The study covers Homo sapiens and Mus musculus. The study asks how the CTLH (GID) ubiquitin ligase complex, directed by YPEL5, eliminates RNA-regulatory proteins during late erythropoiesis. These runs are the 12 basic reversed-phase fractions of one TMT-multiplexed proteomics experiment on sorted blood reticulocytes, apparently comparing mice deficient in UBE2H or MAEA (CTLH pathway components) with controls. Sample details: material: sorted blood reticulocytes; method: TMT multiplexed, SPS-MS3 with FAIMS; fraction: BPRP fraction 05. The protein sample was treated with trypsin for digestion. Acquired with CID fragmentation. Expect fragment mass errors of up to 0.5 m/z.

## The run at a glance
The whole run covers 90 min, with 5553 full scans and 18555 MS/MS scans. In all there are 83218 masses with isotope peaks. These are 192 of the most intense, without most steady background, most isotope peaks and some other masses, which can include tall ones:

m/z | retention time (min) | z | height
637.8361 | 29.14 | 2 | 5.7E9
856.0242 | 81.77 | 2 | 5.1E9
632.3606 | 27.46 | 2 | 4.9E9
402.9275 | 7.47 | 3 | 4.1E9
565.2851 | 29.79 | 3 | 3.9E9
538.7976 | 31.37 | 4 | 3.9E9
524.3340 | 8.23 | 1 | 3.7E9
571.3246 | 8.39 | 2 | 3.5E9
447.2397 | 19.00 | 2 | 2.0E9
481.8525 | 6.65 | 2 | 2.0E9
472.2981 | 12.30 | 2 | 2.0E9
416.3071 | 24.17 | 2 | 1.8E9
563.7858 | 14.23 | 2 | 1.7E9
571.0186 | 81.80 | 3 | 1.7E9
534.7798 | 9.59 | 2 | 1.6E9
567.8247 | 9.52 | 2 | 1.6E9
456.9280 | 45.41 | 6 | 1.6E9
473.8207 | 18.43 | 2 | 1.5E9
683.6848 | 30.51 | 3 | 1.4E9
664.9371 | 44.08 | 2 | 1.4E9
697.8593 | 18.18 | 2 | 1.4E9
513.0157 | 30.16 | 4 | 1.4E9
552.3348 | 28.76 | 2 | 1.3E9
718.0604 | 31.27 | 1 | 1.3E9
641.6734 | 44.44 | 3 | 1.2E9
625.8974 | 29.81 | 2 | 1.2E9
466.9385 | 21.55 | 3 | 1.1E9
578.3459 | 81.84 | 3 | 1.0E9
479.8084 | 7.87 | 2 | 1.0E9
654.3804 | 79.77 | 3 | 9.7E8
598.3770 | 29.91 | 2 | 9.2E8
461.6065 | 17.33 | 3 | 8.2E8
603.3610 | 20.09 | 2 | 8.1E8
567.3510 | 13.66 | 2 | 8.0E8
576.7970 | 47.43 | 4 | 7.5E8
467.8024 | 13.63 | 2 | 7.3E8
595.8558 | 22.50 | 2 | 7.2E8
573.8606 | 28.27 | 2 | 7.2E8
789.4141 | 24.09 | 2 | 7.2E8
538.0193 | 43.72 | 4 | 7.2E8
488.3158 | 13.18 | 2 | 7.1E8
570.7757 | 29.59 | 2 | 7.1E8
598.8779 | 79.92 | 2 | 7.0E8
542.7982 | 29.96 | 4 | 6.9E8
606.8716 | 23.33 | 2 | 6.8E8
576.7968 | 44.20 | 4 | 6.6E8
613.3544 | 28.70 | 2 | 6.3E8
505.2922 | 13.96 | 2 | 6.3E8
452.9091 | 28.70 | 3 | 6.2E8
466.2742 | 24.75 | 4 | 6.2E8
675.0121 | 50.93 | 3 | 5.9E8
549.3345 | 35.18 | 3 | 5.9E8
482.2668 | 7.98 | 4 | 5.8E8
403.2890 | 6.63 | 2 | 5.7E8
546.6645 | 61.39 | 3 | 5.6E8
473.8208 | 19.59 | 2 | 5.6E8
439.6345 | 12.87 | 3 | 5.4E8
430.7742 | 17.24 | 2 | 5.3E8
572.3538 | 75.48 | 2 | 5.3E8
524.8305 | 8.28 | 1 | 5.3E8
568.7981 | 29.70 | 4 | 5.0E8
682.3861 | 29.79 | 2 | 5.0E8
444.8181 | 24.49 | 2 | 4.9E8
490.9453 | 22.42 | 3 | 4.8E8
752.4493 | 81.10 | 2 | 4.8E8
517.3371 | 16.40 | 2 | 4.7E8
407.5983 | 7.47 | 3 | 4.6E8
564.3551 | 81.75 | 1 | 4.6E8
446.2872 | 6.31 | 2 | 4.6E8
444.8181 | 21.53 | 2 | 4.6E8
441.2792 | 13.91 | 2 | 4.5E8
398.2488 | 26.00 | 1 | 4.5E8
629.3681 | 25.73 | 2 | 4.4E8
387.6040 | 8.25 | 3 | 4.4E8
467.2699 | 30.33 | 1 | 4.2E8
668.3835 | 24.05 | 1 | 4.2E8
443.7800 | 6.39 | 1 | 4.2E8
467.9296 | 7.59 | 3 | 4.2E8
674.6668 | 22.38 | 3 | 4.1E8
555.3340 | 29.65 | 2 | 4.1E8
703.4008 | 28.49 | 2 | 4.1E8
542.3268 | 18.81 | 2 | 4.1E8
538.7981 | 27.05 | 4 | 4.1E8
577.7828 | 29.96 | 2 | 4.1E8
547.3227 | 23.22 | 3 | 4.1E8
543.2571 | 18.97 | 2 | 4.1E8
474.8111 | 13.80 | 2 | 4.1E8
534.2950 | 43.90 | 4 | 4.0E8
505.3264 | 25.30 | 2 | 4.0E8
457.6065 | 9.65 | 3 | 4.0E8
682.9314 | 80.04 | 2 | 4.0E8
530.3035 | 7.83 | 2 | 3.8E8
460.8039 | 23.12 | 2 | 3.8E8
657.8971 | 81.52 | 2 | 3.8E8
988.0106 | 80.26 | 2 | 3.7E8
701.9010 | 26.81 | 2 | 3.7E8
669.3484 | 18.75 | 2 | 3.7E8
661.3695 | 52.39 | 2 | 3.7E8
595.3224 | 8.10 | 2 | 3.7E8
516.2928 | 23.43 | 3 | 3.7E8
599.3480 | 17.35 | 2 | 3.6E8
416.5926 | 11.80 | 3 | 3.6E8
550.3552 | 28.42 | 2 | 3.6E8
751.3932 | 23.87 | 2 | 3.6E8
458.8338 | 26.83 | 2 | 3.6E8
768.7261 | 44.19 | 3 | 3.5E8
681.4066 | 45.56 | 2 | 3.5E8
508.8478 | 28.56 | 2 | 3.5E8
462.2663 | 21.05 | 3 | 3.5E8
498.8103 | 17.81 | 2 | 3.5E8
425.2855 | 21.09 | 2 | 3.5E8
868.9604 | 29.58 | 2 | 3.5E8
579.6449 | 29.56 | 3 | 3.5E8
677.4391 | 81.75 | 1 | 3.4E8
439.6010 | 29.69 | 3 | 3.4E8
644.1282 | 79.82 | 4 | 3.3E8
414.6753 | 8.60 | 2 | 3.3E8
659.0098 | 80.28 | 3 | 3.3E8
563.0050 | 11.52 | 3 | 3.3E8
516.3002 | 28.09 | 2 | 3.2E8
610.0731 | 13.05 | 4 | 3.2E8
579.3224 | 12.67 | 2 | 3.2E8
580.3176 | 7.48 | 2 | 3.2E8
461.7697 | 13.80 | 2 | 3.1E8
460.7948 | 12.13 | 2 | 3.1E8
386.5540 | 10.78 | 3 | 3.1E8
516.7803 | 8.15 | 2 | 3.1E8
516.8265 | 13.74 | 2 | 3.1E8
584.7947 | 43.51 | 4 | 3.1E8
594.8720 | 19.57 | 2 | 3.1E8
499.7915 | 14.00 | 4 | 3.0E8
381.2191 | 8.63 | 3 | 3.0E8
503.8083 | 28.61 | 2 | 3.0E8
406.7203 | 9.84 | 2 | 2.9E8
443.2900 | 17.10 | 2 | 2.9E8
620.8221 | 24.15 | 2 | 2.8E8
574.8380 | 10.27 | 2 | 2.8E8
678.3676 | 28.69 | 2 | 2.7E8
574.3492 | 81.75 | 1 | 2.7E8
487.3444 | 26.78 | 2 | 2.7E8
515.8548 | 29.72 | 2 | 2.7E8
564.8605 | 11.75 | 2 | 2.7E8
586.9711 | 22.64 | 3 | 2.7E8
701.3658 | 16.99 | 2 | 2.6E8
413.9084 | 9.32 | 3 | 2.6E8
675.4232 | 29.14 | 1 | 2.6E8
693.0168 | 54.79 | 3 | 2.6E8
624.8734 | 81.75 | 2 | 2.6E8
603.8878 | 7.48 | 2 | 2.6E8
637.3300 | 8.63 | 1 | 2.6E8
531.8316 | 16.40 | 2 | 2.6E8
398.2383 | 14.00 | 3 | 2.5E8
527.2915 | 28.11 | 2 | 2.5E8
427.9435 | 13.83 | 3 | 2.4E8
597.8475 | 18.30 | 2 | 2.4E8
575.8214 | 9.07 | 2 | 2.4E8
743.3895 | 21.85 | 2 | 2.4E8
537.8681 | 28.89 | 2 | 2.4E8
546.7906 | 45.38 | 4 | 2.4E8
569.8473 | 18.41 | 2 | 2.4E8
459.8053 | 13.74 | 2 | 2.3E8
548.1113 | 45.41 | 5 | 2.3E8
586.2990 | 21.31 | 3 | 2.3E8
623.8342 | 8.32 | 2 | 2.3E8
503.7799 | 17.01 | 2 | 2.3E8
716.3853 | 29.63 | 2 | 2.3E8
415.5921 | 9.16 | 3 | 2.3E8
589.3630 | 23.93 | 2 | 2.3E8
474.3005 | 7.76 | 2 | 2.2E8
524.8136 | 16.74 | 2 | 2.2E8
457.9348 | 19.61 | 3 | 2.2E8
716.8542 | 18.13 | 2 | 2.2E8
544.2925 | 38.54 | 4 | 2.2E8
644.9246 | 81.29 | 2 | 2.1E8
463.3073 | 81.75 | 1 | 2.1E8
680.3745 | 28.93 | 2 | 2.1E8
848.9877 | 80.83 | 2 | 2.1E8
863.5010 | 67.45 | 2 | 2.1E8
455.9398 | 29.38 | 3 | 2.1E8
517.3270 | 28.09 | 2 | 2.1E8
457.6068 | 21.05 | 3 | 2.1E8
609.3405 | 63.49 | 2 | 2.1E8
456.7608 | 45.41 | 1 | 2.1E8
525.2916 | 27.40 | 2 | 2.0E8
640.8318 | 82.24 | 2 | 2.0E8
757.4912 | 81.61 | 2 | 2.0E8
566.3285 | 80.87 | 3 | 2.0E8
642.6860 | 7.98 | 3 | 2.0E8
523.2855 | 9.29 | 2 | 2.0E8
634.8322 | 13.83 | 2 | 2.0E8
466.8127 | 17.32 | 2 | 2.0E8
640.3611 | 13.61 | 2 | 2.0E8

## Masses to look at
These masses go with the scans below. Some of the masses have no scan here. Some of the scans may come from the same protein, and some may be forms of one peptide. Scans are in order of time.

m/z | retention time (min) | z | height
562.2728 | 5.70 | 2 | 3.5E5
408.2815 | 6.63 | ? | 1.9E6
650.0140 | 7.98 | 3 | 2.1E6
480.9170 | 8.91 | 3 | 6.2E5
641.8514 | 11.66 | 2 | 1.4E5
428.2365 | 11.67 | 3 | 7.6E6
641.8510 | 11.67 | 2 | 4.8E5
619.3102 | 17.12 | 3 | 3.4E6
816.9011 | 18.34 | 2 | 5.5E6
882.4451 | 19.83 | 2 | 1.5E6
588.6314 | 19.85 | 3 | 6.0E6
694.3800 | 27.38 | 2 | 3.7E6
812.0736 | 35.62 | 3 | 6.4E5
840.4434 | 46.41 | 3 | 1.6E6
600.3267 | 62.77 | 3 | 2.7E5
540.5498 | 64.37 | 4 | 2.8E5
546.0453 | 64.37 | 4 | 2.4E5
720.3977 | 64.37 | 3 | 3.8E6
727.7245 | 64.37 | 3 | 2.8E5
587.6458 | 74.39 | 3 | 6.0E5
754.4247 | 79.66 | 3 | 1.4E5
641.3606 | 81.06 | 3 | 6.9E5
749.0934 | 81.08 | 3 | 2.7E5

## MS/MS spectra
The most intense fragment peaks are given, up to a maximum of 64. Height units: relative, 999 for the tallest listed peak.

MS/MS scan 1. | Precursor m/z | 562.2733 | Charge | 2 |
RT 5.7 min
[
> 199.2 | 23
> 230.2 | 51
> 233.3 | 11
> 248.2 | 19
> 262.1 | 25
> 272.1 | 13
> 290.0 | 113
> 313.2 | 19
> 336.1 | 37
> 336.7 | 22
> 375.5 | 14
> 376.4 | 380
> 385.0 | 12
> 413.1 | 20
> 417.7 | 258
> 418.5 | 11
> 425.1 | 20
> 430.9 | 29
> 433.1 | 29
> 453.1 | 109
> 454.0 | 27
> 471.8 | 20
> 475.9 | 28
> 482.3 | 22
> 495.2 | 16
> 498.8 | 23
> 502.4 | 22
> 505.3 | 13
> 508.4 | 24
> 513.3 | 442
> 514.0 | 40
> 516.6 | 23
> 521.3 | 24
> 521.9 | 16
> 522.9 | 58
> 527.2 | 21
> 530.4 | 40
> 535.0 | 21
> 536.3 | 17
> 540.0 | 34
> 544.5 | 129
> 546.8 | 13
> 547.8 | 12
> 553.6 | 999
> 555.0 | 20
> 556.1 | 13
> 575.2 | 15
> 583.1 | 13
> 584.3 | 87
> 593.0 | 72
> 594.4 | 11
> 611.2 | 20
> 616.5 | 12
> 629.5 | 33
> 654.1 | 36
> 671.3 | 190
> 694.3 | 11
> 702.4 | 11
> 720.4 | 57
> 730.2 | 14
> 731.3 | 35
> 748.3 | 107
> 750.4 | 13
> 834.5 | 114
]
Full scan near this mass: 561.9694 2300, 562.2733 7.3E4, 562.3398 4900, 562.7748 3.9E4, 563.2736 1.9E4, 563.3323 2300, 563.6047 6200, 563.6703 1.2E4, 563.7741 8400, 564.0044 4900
Peptide call: C(+57.02)EYSAHK(+229.16)
P(correct): 99%
Next best: nothing close
Peak identities: 376.4: y1, 513.3: y2, 584.3: y3, 671.3: y4, 336.1: y4(2+), 834.5: y5, 417.7: y5(2+), 482.3: y6(2+), 290.0: b2, 453.1: b3, 540.0: b4, 748.3: b6, 593.0: b5-18, 262.1: a2, 553.6: prec-18(2+), 454.0: b3 M+1

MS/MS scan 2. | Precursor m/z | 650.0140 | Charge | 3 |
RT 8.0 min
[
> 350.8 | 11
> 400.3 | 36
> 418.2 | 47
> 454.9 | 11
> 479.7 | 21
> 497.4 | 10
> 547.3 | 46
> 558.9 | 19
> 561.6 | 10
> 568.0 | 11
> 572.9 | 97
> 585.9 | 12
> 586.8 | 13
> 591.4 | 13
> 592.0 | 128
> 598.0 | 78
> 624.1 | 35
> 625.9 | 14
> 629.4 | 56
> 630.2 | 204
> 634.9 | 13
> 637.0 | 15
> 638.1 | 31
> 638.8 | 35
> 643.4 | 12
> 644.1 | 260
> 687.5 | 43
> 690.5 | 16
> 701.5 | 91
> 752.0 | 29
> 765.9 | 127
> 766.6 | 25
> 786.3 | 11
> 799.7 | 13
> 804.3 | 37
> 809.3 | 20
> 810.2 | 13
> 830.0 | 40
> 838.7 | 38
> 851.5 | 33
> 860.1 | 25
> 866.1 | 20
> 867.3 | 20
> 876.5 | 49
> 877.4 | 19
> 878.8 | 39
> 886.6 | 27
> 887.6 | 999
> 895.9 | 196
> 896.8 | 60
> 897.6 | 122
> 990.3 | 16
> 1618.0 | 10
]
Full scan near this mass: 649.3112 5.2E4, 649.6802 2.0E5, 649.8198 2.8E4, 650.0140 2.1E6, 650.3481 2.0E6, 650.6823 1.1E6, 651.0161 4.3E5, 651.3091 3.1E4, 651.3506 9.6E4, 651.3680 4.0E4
Peptide call: no peptide assigned

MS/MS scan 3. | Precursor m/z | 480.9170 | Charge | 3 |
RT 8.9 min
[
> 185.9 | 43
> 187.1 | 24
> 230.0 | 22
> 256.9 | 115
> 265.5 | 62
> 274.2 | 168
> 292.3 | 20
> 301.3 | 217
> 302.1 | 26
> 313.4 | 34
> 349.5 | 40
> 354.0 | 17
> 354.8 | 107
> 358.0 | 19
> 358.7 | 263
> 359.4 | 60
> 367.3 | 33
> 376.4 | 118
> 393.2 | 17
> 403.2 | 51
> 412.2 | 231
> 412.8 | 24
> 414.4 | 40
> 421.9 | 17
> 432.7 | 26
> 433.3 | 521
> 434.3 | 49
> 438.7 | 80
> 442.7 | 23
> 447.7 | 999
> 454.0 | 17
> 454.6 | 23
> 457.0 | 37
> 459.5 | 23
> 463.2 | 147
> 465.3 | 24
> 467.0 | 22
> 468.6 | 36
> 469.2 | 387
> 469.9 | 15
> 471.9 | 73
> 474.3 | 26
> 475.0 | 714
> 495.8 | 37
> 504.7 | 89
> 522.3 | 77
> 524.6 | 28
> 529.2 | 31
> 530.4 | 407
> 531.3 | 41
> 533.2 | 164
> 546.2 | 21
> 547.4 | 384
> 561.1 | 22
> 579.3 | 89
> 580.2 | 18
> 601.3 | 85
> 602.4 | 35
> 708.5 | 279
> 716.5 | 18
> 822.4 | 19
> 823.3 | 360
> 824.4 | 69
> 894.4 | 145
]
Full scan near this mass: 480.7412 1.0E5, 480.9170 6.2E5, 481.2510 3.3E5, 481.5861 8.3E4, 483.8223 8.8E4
Peptide call: (+229.16)-EYGEDANGK(+229.16)
P(correct): 99%
Next best: nothing close
Peak identities: 376.4: y1, 433.3: y2, 547.4: y3, 274.2: y3(2+), 367.3: y5(2+), 522.3: b2, 579.3: b3, 354.8: b4(2+), 823.3: b5, 412.2: b5(2+), 894.4: b6, 447.7: b6(2+), 504.7: b7(2+), 530.4: y3-17, 601.3: y4-17, 438.7: b6-18(2+), 495.8: b7-18(2+), 475.0: prec-18(3+), 434.3: y2 M+1, 531.3: y3-17 M+1, 580.2: b3 M+1, 602.4: y4-17 M+1, 824.4: b5 M+1

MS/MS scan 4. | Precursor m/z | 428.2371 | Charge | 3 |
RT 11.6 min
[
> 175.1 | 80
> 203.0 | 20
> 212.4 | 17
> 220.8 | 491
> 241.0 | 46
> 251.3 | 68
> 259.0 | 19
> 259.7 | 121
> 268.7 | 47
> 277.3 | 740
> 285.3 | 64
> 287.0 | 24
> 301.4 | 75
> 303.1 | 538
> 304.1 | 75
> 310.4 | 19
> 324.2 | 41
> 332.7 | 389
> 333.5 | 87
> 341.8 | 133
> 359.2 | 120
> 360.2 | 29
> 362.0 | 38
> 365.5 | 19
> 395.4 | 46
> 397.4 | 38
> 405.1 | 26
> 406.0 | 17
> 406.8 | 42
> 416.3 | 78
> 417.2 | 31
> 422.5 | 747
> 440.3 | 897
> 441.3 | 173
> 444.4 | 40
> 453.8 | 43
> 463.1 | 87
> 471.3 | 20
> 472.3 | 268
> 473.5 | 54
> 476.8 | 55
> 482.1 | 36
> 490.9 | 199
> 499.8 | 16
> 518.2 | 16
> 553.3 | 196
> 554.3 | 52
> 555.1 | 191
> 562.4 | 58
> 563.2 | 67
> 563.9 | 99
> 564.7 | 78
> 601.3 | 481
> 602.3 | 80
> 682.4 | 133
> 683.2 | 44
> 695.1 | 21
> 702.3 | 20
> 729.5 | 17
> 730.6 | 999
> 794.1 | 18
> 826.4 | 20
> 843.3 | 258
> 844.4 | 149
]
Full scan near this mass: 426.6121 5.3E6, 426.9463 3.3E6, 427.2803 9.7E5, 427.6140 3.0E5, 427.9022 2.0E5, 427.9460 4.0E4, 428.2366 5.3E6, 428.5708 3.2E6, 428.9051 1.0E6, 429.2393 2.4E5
Peptide call: (+229.16)-EIEELHQR
P(correct): 99%
Next best: nothing close
Peak identities: 175.1: y1, 303.1: y2, 440.3: y3, 220.8: y3(2+), 553.3: y4, 277.3: y4(2+), 682.4: y5, 341.8: y5(2+), 463.1: y7(2+), 359.2: b1, 472.3: b2, 601.3: b3, 843.3: b5, 490.9: b6(2+), 555.1: b7(2+), 332.7: y5-18(2+), 444.4: a2, 360.2: b1 M+1, 441.3: y3 M+1, 554.3: y4 M+1, 602.3: b3 M+1, 844.4: b5 M+1

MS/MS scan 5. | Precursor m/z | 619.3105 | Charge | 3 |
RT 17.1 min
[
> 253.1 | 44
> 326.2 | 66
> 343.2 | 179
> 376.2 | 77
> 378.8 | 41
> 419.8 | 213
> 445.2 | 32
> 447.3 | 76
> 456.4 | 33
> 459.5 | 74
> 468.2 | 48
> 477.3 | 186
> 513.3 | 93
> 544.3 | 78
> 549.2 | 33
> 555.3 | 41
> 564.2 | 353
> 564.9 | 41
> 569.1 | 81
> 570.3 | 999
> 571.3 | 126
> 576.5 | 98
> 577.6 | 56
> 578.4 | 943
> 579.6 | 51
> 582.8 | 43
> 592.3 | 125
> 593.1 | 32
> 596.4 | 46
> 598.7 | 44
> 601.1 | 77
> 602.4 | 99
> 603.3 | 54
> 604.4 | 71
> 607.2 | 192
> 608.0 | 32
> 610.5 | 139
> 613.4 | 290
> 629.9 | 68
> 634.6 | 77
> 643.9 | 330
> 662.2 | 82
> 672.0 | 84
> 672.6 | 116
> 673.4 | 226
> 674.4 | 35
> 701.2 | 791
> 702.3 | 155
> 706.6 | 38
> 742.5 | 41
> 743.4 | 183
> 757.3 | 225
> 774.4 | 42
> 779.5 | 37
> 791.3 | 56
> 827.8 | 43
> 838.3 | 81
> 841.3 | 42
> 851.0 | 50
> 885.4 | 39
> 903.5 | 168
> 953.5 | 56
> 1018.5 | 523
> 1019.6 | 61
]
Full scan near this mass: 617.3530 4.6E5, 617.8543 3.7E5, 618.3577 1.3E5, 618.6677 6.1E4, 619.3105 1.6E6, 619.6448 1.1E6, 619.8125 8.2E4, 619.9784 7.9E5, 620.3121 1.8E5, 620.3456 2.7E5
Peptide call: (+229.16)-GGTVETEDHMGGIPAR
P(correct): 98%
Next best: nothing close
Peak identities: 343.2: y3, 456.4: y4, 513.3: y5, 570.3: y6, 838.3: y8, 419.8: y8(2+), 953.5: y9, 477.3: y9(2+), 592.3: y11(2+), 445.2: b3, 544.3: b4, 673.4: b5, 774.4: b6, 903.5: b7, 1018.5: b8, 578.4: b9(2+), 643.9: b10(2+), 672.6: b11(2+), 885.4: b7-18, 701.2: b12(2+) or y7, 757.3: b13(2+) or y14(2+), 613.4: prec-18(3+), 571.3: y6 M+1, 674.4: b5 M+1, 1019.6: b8 M+1

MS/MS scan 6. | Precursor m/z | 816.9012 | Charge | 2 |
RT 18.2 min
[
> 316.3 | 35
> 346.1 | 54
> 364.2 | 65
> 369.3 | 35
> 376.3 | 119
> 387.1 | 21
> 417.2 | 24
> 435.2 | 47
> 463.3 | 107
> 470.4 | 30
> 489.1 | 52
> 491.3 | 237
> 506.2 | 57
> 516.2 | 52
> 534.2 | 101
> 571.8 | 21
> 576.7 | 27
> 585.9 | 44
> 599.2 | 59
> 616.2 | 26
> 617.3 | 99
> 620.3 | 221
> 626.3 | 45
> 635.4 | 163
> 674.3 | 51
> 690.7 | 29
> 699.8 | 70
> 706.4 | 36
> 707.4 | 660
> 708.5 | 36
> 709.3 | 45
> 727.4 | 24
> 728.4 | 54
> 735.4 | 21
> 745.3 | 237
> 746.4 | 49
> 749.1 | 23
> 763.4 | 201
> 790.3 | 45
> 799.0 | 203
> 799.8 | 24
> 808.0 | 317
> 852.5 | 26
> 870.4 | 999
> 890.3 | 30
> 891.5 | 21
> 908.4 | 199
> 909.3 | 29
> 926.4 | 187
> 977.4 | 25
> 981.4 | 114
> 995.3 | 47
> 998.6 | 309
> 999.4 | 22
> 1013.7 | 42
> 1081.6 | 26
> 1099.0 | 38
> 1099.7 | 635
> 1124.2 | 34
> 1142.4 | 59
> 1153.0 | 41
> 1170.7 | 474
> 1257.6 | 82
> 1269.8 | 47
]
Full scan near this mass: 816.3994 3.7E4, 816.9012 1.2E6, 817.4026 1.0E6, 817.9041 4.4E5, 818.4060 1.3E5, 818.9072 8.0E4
Peptide call: FSEVATQYSEDK(+229.16)
P(correct): 99%
Next best: nothing close
Peak identities: 376.3: y1, 491.3: y2, 620.3: y3, 707.4: y4, 870.4: y5, 998.6: y6, 1099.7: y7, 1170.7: y8, 585.9: y8(2+), 1269.8: y9, 364.2: b3, 463.3: b4, 534.2: b5, 635.4: b6, 763.4: b7, 926.4: b8, 1013.7: b9, 1142.4: b10, 1257.6: b11, 852.5: y5-18, 981.4: y6-17, 1081.6: y7-18, 346.1: b3-18, 516.2: b5-18, 617.3: b6-18, 745.3: b7-18, 908.4: b8-18, 435.2: a4, 506.2: a5, 808.0: prec-18(2+), 708.5: y4 M+1, 909.3: b8-18 M+1

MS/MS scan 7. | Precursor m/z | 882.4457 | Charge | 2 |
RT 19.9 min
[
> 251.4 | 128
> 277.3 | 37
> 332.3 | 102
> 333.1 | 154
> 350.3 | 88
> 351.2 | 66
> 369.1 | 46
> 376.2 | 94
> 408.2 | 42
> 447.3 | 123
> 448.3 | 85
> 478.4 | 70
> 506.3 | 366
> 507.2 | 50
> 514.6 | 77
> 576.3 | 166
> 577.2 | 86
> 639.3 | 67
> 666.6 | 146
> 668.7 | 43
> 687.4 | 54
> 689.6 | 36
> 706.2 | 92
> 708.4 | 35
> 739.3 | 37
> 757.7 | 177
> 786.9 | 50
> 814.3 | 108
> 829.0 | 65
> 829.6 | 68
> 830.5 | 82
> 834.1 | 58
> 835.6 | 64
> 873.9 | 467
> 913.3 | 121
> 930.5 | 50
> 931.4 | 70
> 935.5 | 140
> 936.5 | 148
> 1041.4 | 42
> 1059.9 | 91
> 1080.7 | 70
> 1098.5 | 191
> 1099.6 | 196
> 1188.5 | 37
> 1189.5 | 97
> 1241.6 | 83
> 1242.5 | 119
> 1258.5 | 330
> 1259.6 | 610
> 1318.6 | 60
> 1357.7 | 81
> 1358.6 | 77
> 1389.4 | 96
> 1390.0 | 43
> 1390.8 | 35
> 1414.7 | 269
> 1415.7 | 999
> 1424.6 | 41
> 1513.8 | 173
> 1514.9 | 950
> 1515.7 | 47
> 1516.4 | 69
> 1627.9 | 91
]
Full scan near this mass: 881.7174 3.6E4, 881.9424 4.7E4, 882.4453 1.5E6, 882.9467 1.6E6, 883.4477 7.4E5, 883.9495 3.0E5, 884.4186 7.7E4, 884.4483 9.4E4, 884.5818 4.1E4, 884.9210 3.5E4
Peptide call: HLVGVC(+57.02)YTEEEAK(+229.16)
P(correct): 99%
Next best: nothing close
Peak identities: 376.2: y1, 447.3: y2, 576.3: y3, 935.5: y6, 1098.5: y7, 1258.5: y8, 1357.7: y9, 1414.7: y10, 1513.8: y11, 757.7: y11(2+), 814.3: y12(2+), 251.4: b2, 350.3: b3, 506.3: b5, 666.6: b6, 829.6: b7, 930.5: b8, 1188.5: b10, 687.4: y4-18, 1080.7: y7-18, 1241.6: y8-17, 332.3: b3-18, 1041.4: b9-18, 478.4: a5, 873.9: prec-18(2+), 507.2: b5 M+1, 1358.6: y9 M+1

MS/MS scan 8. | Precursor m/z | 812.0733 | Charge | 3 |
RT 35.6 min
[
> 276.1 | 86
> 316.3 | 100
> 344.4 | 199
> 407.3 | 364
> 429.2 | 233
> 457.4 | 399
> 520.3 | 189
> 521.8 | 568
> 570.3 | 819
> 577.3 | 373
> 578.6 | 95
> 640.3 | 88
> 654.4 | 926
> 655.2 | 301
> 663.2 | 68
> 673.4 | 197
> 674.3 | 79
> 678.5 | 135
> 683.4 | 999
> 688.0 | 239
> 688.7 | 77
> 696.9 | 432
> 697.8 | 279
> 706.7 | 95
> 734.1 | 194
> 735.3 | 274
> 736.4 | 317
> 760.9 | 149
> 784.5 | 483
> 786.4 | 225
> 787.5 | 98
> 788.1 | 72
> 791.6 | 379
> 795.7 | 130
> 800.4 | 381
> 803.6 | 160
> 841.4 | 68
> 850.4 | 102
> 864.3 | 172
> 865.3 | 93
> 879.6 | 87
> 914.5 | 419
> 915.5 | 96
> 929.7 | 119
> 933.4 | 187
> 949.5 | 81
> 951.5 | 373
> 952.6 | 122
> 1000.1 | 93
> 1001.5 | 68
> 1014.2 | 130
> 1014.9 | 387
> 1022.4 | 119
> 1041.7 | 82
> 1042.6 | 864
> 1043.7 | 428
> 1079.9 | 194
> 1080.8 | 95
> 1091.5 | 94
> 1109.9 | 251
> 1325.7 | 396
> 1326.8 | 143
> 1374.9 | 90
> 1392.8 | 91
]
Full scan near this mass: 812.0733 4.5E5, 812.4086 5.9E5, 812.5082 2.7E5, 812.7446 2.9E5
Peptide call: (+229.16)-EEGQLQQPSVSASEGTGLMTR
P(correct): 99%
Next best: nothing close
Peak identities: 276.1: y2, 407.3: y3, 520.3: y4, 577.3: y5, 678.5: y6, 735.3: y7, 864.3: y8, 951.5: y9, 1022.4: y10, 1392.8: y14, 696.9: y14(2+), 760.9: y15(2+), 673.4: b4, 914.5: b6, 1042.6: b7, 521.8: b7(2+), 570.3: b8(2+), 1325.7: b10, 663.2: b10(2+), 850.4: b14(2+), 929.7: b16(2+), 1014.9: b18(2+), 933.4: y9-18, 1091.5: y11-18, 688.0: y14-18(2+), 654.4: b10-18(2+), 841.4: b14-18(2+), 786.4: b5 or b13(2+), 674.3: b4 M+1, 865.3: y8 M+1, 915.5: b6 M+1, 952.6: y9 M+1, 1043.7: b7 M+1, 1326.8: b10 M+1

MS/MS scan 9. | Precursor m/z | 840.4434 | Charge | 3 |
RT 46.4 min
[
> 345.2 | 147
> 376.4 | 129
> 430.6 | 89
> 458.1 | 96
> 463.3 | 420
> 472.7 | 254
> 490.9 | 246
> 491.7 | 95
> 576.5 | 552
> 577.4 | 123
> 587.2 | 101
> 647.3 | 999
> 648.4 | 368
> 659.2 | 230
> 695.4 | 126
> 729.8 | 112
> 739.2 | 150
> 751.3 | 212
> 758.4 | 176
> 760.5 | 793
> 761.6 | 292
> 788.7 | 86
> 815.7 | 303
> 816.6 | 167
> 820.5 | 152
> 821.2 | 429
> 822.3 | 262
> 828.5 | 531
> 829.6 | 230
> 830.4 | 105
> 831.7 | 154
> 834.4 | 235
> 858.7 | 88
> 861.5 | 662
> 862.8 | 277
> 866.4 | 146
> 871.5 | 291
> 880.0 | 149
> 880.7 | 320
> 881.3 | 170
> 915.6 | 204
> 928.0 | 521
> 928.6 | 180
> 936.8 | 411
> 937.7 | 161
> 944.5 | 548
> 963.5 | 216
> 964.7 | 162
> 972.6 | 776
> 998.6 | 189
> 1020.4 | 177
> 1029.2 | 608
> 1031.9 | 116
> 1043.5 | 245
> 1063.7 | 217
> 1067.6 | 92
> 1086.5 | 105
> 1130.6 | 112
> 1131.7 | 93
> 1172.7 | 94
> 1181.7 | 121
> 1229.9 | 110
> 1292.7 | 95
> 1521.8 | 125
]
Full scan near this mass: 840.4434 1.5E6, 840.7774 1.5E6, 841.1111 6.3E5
Peptide call: (+229.16)-DISNVGEVSC(+57.02)GSSHTIALSK(+229.16)
P(correct): 99%
Next best: nothing close
Peak identities: 376.4: y1, 463.3: y2, 576.5: y3, 647.3: y4, 760.5: y5, 861.5: y6, 998.6: y7, 1172.7: y9, 1229.9: y10, 695.4: y11(2+), 739.2: y12(2+), 788.7: y13(2+), 1031.9: y18(2+), 345.2: b1, 758.4: b5, 815.7: b6, 944.5: b7, 1043.5: b8, 1130.6: b9, 1521.8: b13, 880.7: b15(2+), 936.8: b16(2+), 972.6: b17(2+), 1029.2: b18(2+), 1067.6: y8-18, 821.2: b14-18(2+), 871.5: b15-18(2+), 928.0: b16-18(2+), 963.5: b17-18(2+), 1063.7: b19-18(2+), 458.1: b2 or y11-18(3+), 659.2: b4 or y17(3+), 577.4: y3 M+1, 648.4: y4 M+1, 816.6: b6 M+1, 1131.7: b9 M+1

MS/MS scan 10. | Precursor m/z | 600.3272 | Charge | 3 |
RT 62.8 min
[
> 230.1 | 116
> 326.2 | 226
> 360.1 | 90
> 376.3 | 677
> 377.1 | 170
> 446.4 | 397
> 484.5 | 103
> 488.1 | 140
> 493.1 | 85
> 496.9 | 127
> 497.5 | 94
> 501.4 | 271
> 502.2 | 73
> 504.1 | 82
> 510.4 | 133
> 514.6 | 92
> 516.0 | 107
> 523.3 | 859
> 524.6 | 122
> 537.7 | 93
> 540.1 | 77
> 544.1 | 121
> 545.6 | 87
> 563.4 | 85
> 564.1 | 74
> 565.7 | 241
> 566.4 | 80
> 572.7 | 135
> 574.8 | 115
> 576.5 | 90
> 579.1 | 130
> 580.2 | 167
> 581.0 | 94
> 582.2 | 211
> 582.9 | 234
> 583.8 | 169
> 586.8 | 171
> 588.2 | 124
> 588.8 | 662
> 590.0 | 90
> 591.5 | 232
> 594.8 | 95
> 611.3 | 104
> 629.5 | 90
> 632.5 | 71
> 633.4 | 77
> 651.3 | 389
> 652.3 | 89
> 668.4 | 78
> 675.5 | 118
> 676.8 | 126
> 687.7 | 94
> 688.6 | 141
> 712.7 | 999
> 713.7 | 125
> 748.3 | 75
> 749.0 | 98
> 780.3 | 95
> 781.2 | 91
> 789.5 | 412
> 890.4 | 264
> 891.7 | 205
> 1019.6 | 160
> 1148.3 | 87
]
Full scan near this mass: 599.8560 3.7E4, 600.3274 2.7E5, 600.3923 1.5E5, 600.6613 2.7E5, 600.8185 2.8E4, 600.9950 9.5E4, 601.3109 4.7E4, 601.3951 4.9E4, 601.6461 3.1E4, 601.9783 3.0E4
Peptide call: (+229.16)-FDLALTEEQM(+15.99)K(+229.16)
P(correct): 99%
Next best: nothing close
Peak identities: 376.3: y1, 523.3: y2, 651.3: y3, 326.2: y3(2+), 780.3: y4, 789.5: b5, 890.4: b6, 1019.6: b7, 510.4: b7(2+), 574.8: b8(2+), 712.7: b10(2+), 633.4: y3-18, 588.8: y8-18(2+), 501.4: b7-18(2+), 652.3: y3 M+1

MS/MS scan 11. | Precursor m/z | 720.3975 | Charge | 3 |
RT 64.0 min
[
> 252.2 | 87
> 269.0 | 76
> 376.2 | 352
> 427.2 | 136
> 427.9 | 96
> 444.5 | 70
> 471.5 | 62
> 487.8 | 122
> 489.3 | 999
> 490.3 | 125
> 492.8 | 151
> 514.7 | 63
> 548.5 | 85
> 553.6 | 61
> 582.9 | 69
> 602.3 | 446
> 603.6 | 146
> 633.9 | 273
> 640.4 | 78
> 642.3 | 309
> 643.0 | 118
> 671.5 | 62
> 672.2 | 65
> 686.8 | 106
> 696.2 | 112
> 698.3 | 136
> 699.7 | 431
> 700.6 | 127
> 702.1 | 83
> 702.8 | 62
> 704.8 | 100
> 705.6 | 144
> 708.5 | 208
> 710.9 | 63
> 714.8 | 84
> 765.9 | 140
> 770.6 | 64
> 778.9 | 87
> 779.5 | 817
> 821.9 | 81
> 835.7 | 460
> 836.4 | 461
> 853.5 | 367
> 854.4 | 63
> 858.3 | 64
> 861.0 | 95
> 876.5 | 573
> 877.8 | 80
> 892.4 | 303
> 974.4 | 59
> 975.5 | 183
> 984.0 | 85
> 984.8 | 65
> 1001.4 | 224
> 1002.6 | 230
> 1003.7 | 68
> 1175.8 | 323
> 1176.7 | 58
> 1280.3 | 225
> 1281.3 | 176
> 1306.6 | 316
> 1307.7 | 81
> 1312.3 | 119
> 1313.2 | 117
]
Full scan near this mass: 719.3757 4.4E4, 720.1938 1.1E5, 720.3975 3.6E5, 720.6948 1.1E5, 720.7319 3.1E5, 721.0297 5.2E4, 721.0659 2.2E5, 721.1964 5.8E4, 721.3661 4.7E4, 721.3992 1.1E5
Peptide call: (+229.16)-TITSEDVAEMHNILK(+229.16)
P(correct): 99%
Next best: nothing close
Peak identities: 376.2: y1, 489.3: y2, 602.3: y3, 853.5: y5, 492.8: y6(2+), 642.3: y9(2+), 699.7: y10(2+), 876.5: b6, 975.5: b7, 1306.6: b10, 779.5: b12(2+), 836.4: b13(2+), 892.4: b14(2+), 548.5: y7-18(2+), 514.7: b8-18(2+), 770.6: b12-18(2+), 633.9: y9-17(2+) or y9-18(2+), 714.8: prec-18(3+), 490.3: y2 M+1, 854.4: y5 M+1, 1307.7: b10 M+1

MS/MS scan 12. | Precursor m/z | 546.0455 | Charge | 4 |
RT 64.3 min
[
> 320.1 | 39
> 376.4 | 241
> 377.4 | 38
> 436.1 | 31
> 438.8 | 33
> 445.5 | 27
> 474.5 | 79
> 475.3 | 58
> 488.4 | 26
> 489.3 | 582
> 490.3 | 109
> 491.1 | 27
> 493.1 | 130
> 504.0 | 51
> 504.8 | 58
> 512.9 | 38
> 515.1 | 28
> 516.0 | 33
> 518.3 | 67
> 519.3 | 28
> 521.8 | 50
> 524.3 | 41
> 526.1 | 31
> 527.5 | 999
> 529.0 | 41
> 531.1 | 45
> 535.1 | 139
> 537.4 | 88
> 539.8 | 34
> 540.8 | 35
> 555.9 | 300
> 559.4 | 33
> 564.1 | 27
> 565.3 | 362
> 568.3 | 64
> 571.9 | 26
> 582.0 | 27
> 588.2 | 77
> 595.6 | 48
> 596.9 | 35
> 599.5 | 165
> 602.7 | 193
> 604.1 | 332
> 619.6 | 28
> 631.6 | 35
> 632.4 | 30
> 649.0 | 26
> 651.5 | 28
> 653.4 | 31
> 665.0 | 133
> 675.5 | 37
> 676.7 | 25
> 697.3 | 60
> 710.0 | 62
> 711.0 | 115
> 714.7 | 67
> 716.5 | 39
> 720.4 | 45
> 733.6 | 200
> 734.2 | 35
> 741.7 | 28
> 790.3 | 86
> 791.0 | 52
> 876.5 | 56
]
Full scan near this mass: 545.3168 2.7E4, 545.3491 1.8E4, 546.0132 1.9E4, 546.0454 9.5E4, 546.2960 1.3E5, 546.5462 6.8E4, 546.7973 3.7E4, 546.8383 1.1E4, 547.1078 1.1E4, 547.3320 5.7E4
Relative to scan 11, this peptide measures about 21.98 Da heavier. Shared peaks include that scan's b6, y1, y2, y3 and y6(2+). Moved by the same mass, divided by the ion's charge: scan 11's b12(2+) to 790.3, y10(2+) to 711.0.
Peptide call: (+229.16)-TITSEDVAEMHNILK(+229.16) + a sodium ion in place of a proton (+21.982 Da) (site open)
P(correct): 90%
Next best: nothing close
Peak identities: 376.4: y1, 489.3: y2, 602.7: y3, 716.5: y4, 493.1: y6(2+), 604.1: y8(2+), 711.0: y10(2+), 632.4: b4, 876.5: b6, 599.5: b9(2+), 665.0: b10(2+), 733.6: b11(2+), 790.3: b12(2+), 527.5: b3-18, 377.4: y1 M+1, 490.3: y2 M+1

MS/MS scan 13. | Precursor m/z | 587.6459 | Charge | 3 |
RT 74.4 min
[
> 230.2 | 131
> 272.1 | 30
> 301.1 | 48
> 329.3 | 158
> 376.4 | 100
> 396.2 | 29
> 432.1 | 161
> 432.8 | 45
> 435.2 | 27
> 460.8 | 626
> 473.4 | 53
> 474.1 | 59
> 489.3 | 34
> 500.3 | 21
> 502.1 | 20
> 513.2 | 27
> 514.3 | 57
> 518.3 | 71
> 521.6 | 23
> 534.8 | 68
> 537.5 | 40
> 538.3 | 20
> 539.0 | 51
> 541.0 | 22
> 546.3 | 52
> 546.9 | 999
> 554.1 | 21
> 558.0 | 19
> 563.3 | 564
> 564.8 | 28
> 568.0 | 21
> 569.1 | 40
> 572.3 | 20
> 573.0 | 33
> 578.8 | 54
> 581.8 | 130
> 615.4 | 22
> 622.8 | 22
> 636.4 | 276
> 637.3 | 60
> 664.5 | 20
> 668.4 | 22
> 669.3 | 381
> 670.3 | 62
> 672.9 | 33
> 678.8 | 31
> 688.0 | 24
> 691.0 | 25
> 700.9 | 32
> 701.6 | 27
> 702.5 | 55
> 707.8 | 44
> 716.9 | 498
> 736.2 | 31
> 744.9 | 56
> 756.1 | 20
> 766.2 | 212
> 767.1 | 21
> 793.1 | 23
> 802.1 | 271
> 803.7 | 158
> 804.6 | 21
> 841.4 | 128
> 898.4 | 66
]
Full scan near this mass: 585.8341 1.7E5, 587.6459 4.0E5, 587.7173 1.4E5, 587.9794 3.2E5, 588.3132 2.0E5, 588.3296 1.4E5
Peptide call: (+229.16)-VPQDGDFDFLK(+229.16) and a sodium ion in place of a proton (+21.982 Da), position not fixed by the fragments
P(correct): 90%
Next best: nothing close
Peak identities: 376.4: y1, 489.3: y2, 636.4: y3, 460.8: y5(2+), 518.3: y6(2+), 546.9: y7(2+), 668.4: y9(2+), 716.9: y10(2+), 329.3: b1, 669.3: b4, 841.4: b6, 563.3: b8(2+), 581.8: prec-18(3+), 637.3: y3 M+1, 670.3: b4 M+1

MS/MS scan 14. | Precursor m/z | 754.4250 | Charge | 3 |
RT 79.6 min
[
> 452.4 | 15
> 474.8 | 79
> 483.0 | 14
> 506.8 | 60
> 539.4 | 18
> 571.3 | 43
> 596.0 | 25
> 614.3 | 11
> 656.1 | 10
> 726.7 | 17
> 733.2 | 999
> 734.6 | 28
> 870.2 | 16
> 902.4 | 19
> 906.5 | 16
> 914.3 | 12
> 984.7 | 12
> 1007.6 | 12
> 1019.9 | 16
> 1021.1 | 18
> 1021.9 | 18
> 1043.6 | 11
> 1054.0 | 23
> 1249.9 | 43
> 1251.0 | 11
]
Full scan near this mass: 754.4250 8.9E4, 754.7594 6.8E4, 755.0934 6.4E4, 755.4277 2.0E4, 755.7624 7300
Peptide call: (+229.16)-M(+15.99)K(+229.16)YDEITATYLLLGR
P(correct): 90%
Next best: nothing close
Peak identities: 1007.6: y9, 1249.9: y11, 506.8: b4(2+), 1251.0: y11 M+1

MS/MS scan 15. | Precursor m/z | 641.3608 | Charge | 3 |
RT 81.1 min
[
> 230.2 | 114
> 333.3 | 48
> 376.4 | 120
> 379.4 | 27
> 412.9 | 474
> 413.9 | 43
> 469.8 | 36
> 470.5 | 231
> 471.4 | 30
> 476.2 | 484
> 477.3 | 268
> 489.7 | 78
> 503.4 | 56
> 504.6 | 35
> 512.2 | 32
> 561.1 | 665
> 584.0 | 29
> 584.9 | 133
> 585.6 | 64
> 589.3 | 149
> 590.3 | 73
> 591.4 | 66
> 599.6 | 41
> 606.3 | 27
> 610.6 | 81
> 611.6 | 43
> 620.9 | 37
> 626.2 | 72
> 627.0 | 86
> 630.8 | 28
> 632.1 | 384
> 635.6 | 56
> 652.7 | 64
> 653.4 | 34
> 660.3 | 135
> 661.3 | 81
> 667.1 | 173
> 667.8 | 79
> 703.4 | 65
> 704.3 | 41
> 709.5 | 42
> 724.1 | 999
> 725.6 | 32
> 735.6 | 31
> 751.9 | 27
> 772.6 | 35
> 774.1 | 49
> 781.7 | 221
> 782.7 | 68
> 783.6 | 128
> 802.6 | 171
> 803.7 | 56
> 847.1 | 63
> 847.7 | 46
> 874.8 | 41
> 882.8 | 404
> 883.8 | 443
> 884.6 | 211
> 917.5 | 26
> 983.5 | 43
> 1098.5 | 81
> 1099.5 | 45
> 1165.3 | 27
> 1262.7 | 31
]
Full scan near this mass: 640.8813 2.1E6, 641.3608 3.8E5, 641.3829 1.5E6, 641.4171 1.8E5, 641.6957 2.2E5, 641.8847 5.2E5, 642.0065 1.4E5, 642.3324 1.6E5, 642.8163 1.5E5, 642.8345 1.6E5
Peptide call: (+229.16)-MDLAPPEDVLLTK(+229.16) + a sodium ion in place of a proton (+21.982 Da) (site open)
P(correct): 90%
Next best: nothing close
Peak identities: 376.4: y1, 477.3: y2, 703.4: y4, 802.6: y5, 470.5: y6(2+), 1262.7: y9, 632.1: y9(2+), 724.1: y11(2+), 781.7: y12(2+), 476.2: b2, 589.3: b3, 660.3: b4, 983.5: b7, 561.1: b8(2+), 610.6: b9(2+), 667.1: b10(2+), 774.1: b12(2+), 333.3: a1, 803.7: y5 M+1

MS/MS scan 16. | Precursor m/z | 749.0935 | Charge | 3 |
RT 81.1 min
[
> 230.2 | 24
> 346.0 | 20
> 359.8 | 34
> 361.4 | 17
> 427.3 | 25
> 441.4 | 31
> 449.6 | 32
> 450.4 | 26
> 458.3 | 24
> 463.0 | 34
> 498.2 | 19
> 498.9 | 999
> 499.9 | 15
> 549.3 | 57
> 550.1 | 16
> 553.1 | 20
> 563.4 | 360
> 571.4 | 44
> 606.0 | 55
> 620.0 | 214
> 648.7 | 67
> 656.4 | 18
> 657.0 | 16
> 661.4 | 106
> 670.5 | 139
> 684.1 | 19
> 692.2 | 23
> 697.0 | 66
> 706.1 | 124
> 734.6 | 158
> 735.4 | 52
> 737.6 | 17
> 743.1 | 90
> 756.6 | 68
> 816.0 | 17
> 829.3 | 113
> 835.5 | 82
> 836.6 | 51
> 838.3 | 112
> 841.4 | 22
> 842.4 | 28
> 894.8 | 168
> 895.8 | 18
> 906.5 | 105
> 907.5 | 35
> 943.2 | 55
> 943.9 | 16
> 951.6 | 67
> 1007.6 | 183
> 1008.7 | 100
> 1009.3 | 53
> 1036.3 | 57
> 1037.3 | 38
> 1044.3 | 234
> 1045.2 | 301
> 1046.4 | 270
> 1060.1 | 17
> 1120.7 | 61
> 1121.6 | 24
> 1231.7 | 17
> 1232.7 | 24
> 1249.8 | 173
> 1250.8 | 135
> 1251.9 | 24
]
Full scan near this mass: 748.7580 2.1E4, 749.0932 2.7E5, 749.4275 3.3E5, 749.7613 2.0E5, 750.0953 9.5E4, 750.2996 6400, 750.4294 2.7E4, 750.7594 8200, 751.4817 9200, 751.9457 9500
Relative to scan 14, this peptide measures about 15.99 Da lighter. Shared peaks include scan 14's y9 and y11. Shifted by that mass, divided by the ion's charge: that scan's b4(2+) to 498.9.
Peptide call: (+229.16)-MK(+229.16)YDEITATYLLLGR
P(correct): 99%
Next best: nothing close
Peak identities: 458.3: y4, 571.4: y5, 734.6: y6, 835.5: y7, 906.5: y8, 1007.6: y9, 1120.7: y10, 1249.8: y11, 943.2: y14(2+), 359.8: b2(2+), 498.9: b4(2+), 563.4: b5(2+), 620.0: b6(2+), 670.5: b7(2+), 706.1: b8(2+), 756.6: b9(2+), 838.3: b10(2+), 894.8: b11(2+), 1036.3: b14(2+), 1232.7: y11-17, 661.4: b7-18(2+), 697.0: b8-18(2+), 829.3: b10-18(2+) or b10-17(2+), 743.1: prec-18(3+), 735.4: y6 M+1, 836.6: y7 M+1, 907.5: y8 M+1, 1008.7: y9 M+1, 1121.6: y10 M+1, 1250.8: y11 M+1

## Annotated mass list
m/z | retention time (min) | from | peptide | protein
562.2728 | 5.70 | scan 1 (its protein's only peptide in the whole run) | C(+57.02)EYSAHK(+229.16) | Adissp (rests on one peptide)
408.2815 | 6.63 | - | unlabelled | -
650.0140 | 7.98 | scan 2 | unlabelled | -
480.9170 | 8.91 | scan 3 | (+229.16)-EYGEDANGK(+229.16) | Carnmt1
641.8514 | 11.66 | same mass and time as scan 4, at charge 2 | (+229.16)-EIEELHQR | Stk3
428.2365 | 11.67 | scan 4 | (+229.16)-EIEELHQR | Stk3
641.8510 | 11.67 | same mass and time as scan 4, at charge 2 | (+229.16)-EIEELHQR | Stk3
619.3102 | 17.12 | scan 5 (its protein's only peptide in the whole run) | (+229.16)-GGTVETEDHMGGIPAR | Pip5k1a (rests on one peptide)
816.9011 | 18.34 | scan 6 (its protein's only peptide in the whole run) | FSEVATQYSEDK(+229.16) | Pin4 (rests on one peptide)
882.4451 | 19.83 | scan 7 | HLVGVC(+57.02)YTEEEAK(+229.16) | Cyc1
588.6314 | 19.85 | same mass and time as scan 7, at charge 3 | HLVGVC(+57.02)YTEEEAK(+229.16) | Cyc1
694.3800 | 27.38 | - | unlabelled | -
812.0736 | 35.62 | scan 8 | (+229.16)-EEGQLQQPSVSASEGTGLMTR | Herc1
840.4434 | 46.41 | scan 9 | (+229.16)-DISNVGEVSC(+57.02)GSSHTIALSK(+229.16) | Herc1
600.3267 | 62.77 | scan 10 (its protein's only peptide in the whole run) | (+229.16)-FDLALTEEQM(+15.99)K(+229.16) | Mrpl19 (rests on one peptide)
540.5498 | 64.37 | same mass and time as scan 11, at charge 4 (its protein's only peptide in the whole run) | (+229.16)-TITSEDVAEMHNILK(+229.16) | Pip4k2a (rests on one peptide)
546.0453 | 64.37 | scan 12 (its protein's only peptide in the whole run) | (+229.16)-TITSEDVAEMHNILK(+229.16) with a sodium ion in place of a proton (+21.982 Da); the site is not settled | Pip4k2a (rests on one peptide)
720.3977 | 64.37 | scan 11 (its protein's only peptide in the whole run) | (+229.16)-TITSEDVAEMHNILK(+229.16) | Pip4k2a (rests on one peptide)
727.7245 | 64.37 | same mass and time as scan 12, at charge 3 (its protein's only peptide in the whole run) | (+229.16)-TITSEDVAEMHNILK(+229.16) with a sodium ion in place of a proton (+21.982 Da) (unlocalised) | Pip4k2a (rests on one peptide)
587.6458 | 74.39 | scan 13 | (+229.16)-VPQDGDFDFLK(+229.16) and a sodium ion in place of a proton (+21.982 Da), position not fixed by the fragments | Stk3
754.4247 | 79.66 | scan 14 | (+229.16)-M(+15.99)K(+229.16)YDEITATYLLLGR | Mark3
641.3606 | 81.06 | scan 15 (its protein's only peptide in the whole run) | (+229.16)-MDLAPPEDVLLTK(+229.16) with a sodium ion in place of a proton (+21.982 Da); the site is not settled | Map4 (rests on one peptide)
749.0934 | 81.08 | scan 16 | (+229.16)-MK(+229.16)YDEITATYLLLGR | Mark3

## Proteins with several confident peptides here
- Scans 4 and 13: 2 peptides of Serine/threonine-protein kinase 3 (Stk3, Q9JI10). These scans cover residues 437-447 and 468-475 of its 497 residues.
- Scans 8 and 9: 2 peptides of HECT-type E3 ubiquitin transferase (Herc1, E9PZP8). These scans cover residues 559-578 and 1468-1488 of its 4859 residues.